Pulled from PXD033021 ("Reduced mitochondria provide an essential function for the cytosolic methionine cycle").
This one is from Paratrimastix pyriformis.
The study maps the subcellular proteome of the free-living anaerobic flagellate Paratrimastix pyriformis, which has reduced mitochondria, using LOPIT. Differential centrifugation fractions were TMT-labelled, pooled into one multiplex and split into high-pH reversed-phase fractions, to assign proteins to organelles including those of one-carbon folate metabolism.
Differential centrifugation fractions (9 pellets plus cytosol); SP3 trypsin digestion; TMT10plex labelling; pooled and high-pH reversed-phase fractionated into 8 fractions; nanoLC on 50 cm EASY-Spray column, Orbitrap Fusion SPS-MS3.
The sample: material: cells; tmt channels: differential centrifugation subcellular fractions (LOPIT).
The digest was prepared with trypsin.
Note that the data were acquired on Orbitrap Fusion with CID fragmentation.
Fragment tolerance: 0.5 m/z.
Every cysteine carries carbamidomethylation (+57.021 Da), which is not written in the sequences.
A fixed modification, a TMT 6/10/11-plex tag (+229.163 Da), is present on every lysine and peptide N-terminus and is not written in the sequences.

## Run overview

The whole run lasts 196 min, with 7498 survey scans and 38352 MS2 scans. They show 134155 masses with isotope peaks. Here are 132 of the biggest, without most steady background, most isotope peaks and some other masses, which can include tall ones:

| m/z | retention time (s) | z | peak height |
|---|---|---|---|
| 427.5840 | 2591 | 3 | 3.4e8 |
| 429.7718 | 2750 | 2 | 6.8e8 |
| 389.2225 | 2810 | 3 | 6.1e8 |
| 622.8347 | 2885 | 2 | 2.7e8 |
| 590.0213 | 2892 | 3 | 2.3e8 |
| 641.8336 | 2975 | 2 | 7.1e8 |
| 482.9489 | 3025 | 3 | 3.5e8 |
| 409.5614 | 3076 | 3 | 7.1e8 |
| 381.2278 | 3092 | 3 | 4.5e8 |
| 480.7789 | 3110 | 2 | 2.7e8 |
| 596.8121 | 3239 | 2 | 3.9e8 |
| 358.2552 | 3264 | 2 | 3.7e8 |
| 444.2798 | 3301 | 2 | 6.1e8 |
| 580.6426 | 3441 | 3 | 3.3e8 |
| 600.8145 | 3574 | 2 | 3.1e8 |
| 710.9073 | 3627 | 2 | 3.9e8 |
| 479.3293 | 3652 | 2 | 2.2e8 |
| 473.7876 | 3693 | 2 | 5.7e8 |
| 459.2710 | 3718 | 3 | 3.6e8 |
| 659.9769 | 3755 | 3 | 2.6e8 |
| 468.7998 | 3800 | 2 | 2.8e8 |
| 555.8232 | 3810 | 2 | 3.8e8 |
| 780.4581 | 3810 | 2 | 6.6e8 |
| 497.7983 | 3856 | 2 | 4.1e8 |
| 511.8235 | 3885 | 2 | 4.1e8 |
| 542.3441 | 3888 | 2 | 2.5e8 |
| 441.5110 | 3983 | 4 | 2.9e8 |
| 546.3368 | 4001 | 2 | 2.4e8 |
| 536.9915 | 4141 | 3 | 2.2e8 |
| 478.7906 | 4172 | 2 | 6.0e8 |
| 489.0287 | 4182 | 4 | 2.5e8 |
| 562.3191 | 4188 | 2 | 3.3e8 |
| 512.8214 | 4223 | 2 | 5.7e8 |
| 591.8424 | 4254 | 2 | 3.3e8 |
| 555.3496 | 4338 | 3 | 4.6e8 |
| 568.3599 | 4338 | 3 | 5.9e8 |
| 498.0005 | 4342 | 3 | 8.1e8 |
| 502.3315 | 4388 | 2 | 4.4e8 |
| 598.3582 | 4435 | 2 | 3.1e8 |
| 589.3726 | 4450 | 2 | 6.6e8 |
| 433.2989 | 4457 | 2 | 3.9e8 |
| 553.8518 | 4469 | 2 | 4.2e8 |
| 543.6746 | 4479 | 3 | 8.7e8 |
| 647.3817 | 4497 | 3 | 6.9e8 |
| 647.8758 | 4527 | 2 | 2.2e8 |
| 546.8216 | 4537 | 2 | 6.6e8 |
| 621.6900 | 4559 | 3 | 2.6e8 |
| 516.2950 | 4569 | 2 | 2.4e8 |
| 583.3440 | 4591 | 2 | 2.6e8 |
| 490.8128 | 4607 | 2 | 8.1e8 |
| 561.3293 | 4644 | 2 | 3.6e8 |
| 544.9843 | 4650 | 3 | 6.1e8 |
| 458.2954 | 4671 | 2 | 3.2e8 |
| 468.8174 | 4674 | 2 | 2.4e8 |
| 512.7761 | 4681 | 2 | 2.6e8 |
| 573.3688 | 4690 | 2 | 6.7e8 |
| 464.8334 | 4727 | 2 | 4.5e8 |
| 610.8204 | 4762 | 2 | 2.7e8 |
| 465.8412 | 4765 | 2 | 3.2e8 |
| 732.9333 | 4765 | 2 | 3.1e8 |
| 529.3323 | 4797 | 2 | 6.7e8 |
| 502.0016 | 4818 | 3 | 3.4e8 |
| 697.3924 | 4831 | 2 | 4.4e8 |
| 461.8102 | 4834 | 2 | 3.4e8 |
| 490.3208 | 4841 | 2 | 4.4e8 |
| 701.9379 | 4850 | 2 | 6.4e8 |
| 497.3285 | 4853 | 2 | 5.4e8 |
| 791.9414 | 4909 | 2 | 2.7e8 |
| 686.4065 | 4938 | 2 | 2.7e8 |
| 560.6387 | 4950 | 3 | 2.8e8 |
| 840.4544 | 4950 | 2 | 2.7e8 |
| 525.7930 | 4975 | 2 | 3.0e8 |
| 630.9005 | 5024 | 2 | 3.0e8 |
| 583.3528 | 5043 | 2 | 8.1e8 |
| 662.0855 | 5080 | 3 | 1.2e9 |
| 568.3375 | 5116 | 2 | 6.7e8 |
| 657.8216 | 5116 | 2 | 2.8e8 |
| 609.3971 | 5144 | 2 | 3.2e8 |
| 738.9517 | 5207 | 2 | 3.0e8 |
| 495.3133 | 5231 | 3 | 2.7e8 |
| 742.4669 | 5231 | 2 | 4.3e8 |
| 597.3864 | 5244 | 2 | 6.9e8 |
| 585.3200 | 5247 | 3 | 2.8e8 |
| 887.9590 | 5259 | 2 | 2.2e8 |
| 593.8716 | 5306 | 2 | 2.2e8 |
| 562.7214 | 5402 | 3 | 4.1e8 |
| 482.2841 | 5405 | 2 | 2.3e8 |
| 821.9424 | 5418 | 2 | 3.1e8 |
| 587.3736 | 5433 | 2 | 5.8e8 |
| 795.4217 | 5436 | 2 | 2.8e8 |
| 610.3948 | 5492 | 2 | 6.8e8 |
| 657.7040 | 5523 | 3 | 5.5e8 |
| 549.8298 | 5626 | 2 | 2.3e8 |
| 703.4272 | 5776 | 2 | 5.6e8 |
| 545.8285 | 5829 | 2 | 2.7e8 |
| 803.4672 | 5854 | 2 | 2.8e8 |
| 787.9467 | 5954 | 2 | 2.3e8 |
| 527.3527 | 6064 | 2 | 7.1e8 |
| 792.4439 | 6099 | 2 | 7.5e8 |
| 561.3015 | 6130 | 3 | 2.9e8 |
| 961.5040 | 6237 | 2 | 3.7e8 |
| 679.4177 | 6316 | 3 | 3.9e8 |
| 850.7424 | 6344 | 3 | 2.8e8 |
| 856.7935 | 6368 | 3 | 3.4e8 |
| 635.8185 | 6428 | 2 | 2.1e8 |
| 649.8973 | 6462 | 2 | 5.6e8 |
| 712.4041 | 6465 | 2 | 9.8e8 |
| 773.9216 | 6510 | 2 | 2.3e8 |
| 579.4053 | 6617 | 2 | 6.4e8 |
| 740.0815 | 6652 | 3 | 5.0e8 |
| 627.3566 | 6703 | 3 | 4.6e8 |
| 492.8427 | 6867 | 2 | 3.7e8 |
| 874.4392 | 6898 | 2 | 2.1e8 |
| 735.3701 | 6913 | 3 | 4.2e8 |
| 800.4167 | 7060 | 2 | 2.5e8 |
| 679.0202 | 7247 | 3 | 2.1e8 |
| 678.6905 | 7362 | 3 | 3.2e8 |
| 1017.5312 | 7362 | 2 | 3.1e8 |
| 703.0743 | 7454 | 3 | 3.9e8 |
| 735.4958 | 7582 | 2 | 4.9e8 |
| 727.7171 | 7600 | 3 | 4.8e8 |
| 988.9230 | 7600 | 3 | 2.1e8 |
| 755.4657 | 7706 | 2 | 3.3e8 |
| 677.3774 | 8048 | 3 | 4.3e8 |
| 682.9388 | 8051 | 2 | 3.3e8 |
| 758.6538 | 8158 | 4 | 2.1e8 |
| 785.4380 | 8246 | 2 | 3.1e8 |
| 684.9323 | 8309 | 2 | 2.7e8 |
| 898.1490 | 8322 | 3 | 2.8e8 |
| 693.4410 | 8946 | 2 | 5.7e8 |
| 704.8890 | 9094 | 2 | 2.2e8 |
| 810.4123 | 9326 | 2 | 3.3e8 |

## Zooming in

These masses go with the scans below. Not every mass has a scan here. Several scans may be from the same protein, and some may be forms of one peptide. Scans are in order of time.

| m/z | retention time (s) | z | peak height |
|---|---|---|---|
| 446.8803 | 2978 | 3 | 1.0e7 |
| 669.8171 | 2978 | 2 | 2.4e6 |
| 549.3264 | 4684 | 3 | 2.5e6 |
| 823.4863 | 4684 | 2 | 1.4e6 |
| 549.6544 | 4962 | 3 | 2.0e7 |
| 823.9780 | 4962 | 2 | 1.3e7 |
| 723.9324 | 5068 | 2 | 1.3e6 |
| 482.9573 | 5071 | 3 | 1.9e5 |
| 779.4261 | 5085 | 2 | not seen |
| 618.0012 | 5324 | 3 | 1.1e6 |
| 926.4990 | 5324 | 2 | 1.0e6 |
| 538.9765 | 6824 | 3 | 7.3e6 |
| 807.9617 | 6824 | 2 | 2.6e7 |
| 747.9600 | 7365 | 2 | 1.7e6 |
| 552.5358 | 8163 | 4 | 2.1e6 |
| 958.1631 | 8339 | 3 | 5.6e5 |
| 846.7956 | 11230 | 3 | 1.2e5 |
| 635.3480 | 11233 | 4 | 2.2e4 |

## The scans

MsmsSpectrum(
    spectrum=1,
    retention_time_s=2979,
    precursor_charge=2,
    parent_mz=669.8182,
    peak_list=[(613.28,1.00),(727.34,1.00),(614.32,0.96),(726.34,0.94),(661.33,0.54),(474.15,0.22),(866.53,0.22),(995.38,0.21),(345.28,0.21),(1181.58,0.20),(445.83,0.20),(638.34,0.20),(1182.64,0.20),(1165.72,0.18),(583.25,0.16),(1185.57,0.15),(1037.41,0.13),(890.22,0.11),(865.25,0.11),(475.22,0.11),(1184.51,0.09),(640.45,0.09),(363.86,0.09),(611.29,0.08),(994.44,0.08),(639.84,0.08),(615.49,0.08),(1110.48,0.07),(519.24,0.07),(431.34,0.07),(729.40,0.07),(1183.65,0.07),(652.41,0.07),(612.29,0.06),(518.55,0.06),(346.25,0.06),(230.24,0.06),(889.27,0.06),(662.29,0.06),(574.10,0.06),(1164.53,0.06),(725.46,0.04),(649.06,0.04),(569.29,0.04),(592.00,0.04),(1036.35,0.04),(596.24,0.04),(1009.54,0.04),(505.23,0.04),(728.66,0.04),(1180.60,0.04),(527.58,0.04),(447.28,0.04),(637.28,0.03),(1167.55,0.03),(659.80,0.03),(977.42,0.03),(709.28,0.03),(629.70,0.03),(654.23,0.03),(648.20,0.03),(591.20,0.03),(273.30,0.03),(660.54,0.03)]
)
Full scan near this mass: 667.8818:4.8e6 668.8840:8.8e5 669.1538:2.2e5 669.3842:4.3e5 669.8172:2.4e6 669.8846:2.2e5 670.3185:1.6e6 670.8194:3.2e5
Shortlist: {"DEHDYFQR": "confident"}
Peak assignments:
613.28 → y4
865.25 → y6
994.44 → y7
345.28 → b1
474.15 → b2
611.29 → b3
726.34 → b4
363.86 → b4++
889.27 → b5
1036.35 → b6
1164.53 → b7
596.24 → y4-NH3
977.42 → y7-NH3
583.25 → a3

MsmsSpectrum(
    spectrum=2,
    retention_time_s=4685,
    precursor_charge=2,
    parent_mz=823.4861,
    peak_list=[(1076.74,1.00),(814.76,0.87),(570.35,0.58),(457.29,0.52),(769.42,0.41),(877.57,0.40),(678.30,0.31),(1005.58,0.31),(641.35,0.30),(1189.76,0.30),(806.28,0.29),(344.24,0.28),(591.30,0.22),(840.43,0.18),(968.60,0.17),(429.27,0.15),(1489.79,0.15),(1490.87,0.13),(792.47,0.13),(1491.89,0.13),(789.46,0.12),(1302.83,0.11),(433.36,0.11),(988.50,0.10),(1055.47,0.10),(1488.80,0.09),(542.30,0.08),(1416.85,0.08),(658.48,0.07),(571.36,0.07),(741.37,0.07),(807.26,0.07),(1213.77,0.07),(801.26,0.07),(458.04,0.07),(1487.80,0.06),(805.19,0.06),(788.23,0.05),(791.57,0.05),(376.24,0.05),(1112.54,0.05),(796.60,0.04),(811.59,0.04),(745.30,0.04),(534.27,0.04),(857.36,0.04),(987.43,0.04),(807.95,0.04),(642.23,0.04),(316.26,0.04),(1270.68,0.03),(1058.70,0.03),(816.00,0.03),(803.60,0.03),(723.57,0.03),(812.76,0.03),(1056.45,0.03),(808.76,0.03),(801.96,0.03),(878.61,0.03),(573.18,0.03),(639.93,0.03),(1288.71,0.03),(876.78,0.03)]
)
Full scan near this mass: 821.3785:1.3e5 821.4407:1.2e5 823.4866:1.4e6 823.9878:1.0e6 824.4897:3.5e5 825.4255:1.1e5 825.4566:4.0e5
Shortlist: {"NLIAQAQSGTGK": "confident"}
Peak assignments:
376.24 → y1
433.36 → y2
534.27 → y3
591.30 → y4
678.30 → y5
806.28 → y6
877.57 → y7
1005.58 → y8
1076.74 → y9
1189.76 → y10
1302.83 → y11
344.24 → b1
457.29 → b2
570.35 → b3
641.35 → b4
769.42 → b5
840.43 → b6
968.60 → b7
1055.47 → b8
1112.54 → b9
1213.77 → b10
1270.68 → b11
789.46 → y6-NH3
987.43 → y8-H2O
988.50 → y8-NH3
1058.70 → y9-H2O
316.26 → a1
429.27 → a2
542.30 → a3
741.37 → a5
814.76 → precursor-H2O++
571.36 → b3 13C
642.23 → b4 13C
807.26 → y6 13C
878.61 → y7 13C
1056.45 → b8 13C

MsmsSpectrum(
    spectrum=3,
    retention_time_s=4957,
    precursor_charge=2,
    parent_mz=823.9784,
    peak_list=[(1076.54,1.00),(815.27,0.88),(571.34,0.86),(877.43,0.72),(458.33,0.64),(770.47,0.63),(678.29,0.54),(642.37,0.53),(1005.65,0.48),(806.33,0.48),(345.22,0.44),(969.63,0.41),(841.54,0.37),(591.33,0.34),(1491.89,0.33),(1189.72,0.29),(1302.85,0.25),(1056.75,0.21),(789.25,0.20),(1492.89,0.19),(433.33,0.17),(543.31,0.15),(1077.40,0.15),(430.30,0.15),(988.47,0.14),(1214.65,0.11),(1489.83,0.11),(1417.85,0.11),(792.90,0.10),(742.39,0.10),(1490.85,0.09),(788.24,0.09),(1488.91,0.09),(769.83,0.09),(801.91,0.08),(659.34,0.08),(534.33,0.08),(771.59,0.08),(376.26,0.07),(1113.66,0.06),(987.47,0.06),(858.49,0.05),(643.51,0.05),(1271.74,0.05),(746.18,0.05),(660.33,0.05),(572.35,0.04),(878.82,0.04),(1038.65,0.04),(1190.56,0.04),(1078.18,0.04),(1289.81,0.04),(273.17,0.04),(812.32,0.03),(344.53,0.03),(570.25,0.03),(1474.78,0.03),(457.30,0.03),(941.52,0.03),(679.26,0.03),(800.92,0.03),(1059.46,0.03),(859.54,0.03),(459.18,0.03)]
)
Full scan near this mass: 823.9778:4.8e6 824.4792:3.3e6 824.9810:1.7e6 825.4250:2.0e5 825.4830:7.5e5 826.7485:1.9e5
Compared with scan 2, this peptide measures about 0.98 Da heavier. Shared peaks include that scan's y4, y5, y6, y7, y8, y9, y10 and y11.
Shortlist: {"N(deam)LIAQAQSGTGK": "confident"}
Peak assignments:
376.26 → y1
433.33 → y2
534.33 → y3
591.33 → y4
678.29 → y5
806.33 → y6
877.43 → y7
1005.65 → y8
1076.54 → y9
1189.72 → y10
1302.85 → y11
345.22 → b1
458.33 → b2
571.34 → b3
642.37 → b4
770.47 → b5
841.54 → b6
969.63 → b7
1056.75 → b8
1113.66 → b9
1214.65 → b10
1271.74 → b11
987.47 → y8-H2O
988.47 → y8-NH3
1059.46 → y9-NH3
1038.65 → b8-H2O
430.30 → a2
543.31 → a3
742.39 → a5
941.52 → a7
815.27 → precursor-H2O++
459.18 → b2 13C
572.35 → b3 13C
643.51 → b4 13C
679.26 → y5 13C
771.59 → b5 13C
1077.40 → y9 13C
1190.56 → y10 13C

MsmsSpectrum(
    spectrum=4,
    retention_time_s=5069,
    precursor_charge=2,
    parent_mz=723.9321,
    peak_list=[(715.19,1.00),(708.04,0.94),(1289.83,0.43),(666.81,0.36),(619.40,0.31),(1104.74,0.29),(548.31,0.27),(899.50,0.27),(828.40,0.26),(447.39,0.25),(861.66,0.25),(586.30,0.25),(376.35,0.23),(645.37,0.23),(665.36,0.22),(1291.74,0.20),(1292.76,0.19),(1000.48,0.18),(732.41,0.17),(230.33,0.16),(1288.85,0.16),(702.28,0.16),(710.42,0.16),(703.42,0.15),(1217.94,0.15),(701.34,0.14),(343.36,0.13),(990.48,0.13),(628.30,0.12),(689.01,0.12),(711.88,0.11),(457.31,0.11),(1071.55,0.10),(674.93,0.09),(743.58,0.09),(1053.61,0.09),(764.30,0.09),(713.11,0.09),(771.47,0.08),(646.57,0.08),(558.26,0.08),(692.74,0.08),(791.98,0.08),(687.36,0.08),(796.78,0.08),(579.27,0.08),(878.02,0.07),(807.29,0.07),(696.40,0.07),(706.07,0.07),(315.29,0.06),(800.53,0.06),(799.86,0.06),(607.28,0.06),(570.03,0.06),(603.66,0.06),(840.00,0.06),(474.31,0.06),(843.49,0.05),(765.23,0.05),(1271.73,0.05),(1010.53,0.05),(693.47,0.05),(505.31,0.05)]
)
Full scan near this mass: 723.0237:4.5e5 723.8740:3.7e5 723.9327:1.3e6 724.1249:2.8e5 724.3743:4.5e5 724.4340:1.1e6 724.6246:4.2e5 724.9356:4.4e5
Shortlist: {"LNEELATAK": "confident"}
Peak assignments:
376.35 → y1
447.39 → y2
548.31 → y3
619.40 → y4
732.41 → y5
861.66 → y6
990.48 → y7
1104.74 → y8
343.36 → b1
457.31 → b2
586.30 → b3
828.40 → b5
899.50 → b6
1000.48 → b7
1071.55 → b8
843.49 → y6-H2O
1053.61 → b8-H2O
315.29 → a1
558.26 → a3
687.36 → a4
800.53 → a5
715.19 → precursor-H2O++

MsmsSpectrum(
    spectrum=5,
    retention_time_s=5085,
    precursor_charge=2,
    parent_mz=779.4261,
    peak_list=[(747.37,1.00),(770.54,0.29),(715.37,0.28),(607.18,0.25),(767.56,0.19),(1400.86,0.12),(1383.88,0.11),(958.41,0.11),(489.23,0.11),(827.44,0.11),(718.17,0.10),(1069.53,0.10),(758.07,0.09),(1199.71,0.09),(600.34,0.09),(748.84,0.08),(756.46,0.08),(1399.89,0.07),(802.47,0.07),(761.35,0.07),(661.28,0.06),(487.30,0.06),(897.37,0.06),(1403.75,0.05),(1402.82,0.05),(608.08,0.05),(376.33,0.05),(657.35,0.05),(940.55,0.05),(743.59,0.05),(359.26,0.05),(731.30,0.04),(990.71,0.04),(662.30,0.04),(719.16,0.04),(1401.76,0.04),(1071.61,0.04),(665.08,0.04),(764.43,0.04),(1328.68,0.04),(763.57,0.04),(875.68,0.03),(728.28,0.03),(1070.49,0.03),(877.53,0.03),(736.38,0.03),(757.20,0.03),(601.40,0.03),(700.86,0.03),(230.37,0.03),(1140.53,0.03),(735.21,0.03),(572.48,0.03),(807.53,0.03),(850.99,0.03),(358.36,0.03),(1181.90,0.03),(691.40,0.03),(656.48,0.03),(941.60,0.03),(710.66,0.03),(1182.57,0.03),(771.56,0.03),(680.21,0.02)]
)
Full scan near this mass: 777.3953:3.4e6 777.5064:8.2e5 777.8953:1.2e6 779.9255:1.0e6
Shortlist: {"EQLGVALEAQDR": "confident"}
Peak assignments:
489.23 → y4
731.30 → y6
802.47 → y7
958.41 → y9
1071.61 → y10
1199.71 → y11
359.26 → b1
487.30 → b2
600.34 → b3
657.35 → b4
756.46 → b5
827.44 → b6
1069.53 → b8
1140.53 → b9
1383.88 → b11
1182.57 → y11-NH3
572.48 → a3
770.54 → precursor-H2O++
1070.49 → b8 13C

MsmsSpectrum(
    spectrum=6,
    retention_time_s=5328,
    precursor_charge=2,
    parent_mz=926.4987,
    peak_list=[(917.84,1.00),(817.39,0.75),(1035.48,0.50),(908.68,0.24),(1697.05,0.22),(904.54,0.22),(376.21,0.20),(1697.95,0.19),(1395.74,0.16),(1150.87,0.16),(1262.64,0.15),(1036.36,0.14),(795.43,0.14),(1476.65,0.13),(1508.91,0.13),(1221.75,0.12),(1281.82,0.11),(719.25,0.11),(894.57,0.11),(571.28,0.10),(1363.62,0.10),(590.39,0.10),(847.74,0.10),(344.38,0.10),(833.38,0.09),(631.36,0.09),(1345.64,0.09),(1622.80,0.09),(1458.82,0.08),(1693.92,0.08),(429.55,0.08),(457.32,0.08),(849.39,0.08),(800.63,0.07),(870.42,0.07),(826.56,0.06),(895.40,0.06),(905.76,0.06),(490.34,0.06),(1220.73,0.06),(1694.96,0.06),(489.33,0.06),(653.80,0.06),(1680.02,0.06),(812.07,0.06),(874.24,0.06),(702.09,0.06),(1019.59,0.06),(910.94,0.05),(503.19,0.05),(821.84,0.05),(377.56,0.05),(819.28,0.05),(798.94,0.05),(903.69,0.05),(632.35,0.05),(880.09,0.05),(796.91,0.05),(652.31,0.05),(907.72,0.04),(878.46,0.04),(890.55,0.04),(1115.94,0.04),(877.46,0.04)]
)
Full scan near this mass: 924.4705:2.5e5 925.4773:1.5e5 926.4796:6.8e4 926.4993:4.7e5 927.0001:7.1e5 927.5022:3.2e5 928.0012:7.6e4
Shortlist: {"NLNMDTTNETLK": "confident"}
Peak assignments:
376.21 → y1
489.33 → y2
590.39 → y3
719.25 → y4
833.38 → y5
1035.48 → y7
1150.87 → y8
1281.82 → y9
1395.74 → y10
1508.91 → y11
344.38 → b1
457.32 → b2
571.28 → b3
817.39 → b5
1019.59 → b7
1262.64 → b9
1363.62 → b10
1476.65 → b11
1345.64 → b10-H2O
1458.82 → b11-H2O
890.55 → a6
917.84 → precursor-H2O++
1036.36 → y7 13C

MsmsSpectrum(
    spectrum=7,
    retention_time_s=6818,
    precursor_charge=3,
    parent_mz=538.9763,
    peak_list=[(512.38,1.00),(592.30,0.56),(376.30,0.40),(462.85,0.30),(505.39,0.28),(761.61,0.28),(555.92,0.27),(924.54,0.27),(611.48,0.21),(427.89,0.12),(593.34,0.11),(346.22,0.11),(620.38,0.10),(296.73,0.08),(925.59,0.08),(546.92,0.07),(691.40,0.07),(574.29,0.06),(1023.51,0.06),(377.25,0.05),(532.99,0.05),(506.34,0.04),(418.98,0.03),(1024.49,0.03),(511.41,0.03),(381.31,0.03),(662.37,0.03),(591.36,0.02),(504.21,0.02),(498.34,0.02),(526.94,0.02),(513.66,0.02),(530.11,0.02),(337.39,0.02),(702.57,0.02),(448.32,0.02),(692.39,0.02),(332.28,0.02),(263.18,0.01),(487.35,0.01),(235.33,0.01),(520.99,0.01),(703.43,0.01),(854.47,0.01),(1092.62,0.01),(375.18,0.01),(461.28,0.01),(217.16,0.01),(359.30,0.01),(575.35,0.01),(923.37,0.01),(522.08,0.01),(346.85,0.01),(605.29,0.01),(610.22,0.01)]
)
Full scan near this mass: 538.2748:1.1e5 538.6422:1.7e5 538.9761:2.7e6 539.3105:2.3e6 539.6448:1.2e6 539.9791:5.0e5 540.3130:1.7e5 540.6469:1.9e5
Shortlist: {"FLDGVYVSEK": "confident"}
Peak assignments:
376.30 → y1
505.39 → y2
592.30 → y3
296.73 → y3++
691.40 → y4
346.22 → y4++
854.47 → y5
427.89 → y5++
662.37 → b4
761.61 → b5
381.31 → b5++
924.54 → b6
462.85 → b6++
1023.51 → b7
512.38 → b7++
555.92 → b8++
574.29 → y3-H2O
418.98 → y5-H2O++
546.92 → b8-H2O++
611.48 → b9-H2O++ or y9-NH3++
532.99 → precursor-H2O+++
506.34 → y2 13C
575.35 → y3-H2O 13C
593.34 → y3 13C
692.39 → y4 13C
925.59 → b6 13C
1024.49 → b7 13C

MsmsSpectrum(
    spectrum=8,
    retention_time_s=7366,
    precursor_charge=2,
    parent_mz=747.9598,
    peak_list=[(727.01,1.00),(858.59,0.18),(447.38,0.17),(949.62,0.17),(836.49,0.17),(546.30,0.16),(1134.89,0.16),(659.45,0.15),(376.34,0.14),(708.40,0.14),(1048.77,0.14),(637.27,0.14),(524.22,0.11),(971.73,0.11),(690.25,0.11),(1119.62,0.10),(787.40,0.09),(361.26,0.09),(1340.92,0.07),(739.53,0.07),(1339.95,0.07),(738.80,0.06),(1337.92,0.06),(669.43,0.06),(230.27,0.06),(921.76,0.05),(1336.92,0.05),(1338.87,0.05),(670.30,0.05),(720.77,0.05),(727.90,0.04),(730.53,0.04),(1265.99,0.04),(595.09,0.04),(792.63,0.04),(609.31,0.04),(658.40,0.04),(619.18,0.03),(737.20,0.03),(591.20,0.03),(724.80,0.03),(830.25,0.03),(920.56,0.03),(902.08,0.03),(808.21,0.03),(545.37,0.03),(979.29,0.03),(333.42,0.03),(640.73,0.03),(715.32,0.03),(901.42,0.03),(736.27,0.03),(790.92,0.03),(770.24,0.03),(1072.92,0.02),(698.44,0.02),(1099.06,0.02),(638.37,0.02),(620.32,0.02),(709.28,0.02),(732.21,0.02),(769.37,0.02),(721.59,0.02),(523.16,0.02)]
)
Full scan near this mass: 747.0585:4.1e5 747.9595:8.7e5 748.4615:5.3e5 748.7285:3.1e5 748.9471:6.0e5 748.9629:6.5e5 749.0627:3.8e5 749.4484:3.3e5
Shortlist: {"MYLAQLVAK": "confident"}
Peak assignments:
376.34 → y1
447.38 → y2
546.30 → y3
659.45 → y4
787.40 → y5
858.59 → y6
971.73 → y7
1134.89 → y8
361.26 → b1
524.22 → b2
637.27 → b3
708.40 → b4
836.49 → b5
949.62 → b6
1048.77 → b7
1119.62 → b8
690.25 → b4-H2O
609.31 → a3
638.37 → b3 13C
709.28 → b4 13C

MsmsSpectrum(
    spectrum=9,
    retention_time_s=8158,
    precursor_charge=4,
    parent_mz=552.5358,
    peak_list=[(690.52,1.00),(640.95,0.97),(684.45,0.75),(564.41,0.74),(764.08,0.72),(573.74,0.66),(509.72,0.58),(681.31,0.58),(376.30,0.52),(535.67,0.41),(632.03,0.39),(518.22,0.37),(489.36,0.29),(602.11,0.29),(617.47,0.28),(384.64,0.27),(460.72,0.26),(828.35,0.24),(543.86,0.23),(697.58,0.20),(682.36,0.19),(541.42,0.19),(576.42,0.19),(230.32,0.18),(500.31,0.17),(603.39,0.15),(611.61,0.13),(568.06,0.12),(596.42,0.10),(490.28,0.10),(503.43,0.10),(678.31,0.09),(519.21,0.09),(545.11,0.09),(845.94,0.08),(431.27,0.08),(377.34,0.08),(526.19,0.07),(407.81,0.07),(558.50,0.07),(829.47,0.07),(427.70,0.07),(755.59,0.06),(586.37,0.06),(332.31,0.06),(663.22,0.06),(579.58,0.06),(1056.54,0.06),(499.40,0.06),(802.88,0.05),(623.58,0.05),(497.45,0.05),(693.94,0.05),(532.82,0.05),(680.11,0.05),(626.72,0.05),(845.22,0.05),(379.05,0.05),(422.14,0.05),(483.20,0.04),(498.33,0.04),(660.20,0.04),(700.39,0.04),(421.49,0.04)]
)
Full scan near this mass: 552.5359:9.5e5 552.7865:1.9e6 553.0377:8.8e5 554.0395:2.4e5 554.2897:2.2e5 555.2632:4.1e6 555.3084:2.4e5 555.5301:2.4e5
Shortlist: not identified

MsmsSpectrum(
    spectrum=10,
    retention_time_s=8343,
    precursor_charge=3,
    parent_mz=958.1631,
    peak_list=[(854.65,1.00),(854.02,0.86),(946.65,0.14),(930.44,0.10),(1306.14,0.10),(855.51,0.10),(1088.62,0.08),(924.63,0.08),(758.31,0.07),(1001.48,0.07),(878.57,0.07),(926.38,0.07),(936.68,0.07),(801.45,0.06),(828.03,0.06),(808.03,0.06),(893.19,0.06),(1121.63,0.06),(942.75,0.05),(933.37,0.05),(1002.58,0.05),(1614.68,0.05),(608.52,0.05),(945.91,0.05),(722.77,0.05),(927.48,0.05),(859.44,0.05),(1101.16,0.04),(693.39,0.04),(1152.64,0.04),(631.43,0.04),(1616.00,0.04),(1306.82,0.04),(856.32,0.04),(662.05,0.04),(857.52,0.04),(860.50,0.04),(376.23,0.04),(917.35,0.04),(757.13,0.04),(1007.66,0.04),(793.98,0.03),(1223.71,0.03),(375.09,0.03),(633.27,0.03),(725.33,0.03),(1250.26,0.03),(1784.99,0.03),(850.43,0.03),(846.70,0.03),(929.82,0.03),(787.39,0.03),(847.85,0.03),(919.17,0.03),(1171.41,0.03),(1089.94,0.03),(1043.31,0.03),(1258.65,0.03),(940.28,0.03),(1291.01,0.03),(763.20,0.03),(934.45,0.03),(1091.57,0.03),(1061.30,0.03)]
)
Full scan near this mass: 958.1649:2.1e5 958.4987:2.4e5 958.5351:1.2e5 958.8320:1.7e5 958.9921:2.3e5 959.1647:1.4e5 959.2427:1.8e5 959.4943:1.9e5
Shortlist: {"DEITIEGNDIDAVGLSAAQ(deam)VQQISR": "leaning"}
Peak assignments:
375.09 → y3
631.43 → y5
859.44 → y7
1001.48 → y9
1088.62 → y10
1258.65 → y12
801.45 → b5
758.31 → b12++
1614.68 → b13
808.03 → b13++
1784.99 → b15
1007.66 → b18++
1121.63 → b20++
1306.14 → b23++
930.44 → y8 or b6
1002.58 → y9 13C

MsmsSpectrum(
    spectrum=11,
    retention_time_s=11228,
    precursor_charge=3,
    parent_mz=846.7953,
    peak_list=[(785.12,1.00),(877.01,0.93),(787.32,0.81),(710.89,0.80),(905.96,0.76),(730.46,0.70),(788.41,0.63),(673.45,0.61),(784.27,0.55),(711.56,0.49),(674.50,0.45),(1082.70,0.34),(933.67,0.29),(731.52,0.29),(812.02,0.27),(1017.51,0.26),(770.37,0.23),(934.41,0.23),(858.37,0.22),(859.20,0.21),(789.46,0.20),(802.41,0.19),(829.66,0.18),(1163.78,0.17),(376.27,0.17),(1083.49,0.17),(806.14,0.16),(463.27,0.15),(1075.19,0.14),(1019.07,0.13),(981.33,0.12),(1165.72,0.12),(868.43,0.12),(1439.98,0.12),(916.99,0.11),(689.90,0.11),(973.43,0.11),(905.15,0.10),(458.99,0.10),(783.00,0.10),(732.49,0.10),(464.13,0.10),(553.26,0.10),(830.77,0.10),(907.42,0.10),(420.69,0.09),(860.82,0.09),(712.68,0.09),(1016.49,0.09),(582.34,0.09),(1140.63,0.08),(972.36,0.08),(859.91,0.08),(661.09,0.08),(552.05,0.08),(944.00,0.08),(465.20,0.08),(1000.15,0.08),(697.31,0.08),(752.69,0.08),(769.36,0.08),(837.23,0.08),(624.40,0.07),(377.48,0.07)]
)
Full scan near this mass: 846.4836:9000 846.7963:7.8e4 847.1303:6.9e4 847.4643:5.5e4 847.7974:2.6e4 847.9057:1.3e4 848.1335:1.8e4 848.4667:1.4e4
Shortlist: {"NDMVLDVFQEFIAGGPISK": "confident"}
Peak assignments:
376.27 → y1
463.27 → y2
673.45 → y4
730.46 → y5
787.32 → y6
858.37 → y7
624.40 → y10++
802.41 → b5
1016.49 → b7
582.34 → b8++
710.89 → b10++
784.27 → b11++
905.15 → b14++
933.67 → b15++
769.36 → y6-H2O
859.91 → y14-H2O++
731.52 → y5 13C

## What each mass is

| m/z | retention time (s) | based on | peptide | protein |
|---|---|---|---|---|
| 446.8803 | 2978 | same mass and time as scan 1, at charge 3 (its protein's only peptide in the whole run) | DEHDYFQR | RNase Bm2 (A0ABQ8U9M7) (rests on one peptide) |
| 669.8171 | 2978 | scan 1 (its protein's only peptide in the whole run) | DEHDYFQR | RNase Bm2 (A0ABQ8U9M7) (rests on one peptide) |
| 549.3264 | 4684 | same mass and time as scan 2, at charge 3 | NLIAQAQSGTGK | RNA helicase (A0ABQ8UBL3) |
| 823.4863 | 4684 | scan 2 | NLIAQAQSGTGK | RNA helicase (A0ABQ8UBL3) |
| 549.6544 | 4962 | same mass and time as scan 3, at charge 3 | N(deam)LIAQAQSGTGK | RNA helicase (A0ABQ8UBL3) |
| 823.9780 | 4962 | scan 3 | N(deam)LIAQAQSGTGK | RNA helicase (A0ABQ8UBL3) |
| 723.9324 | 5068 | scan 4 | LNEELATAK | Uncharacterized protein (A0ABQ8UX58) |
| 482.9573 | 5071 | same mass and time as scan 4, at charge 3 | LNEELATAK | Uncharacterized protein (A0ABQ8UX58) |
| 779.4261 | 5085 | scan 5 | EQLGVALEAQDR | Uncharacterized protein (A0ABQ8UX58) |
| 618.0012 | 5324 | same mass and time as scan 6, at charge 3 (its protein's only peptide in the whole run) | NLNMDTTNETLK | RRM domain-containing protein (A0ABQ8UXG9) (rests on one peptide) |
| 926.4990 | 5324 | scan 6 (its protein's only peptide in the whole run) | NLNMDTTNETLK | RRM domain-containing protein (A0ABQ8UXG9) (rests on one peptide) |
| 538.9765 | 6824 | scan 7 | FLDGVYVSEK | 60S ribosomal protein L9 (A0ABQ8UD58) |
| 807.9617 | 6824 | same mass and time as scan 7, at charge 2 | FLDGVYVSEK | 60S ribosomal protein L9 (A0ABQ8UD58) |
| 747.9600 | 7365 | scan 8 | MYLAQLVAK | RNA helicase (A0ABQ8UBL3) |
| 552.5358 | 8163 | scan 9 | unknown | - |
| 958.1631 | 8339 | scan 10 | DEITIEGNDIDAVGLSAAQ(deam)VQQISR (uncertain) | 60S ribosomal protein L9 (A0ABQ8UD58), if the peptide is right |
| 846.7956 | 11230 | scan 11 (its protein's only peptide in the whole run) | NDMVLDVFQEFIAGGPISK | Mitogen-activated protein kinase kinase kinase 2 (A0ABQ8UJZ0) (rests on one peptide) |
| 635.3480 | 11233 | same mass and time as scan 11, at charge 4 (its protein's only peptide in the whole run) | NDMVLDVFQEFIAGGPISK | Mitogen-activated protein kinase kinase kinase 2 (A0ABQ8UJZ0) (rests on one peptide) |

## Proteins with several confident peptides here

- Scans 2, 3 and 8: 2 peptides of RNA helicase (PAPYR_8073, A0ABQ8UBL3). These scans cover residues 63-74 and 558-566 of its 824 residues.
- Scans 4 and 5: 2 peptides of Uncharacterized protein (PAPYR_306, A0ABQ8UX58). These scans cover residues 504-512 and 616-627 of its 728 residues.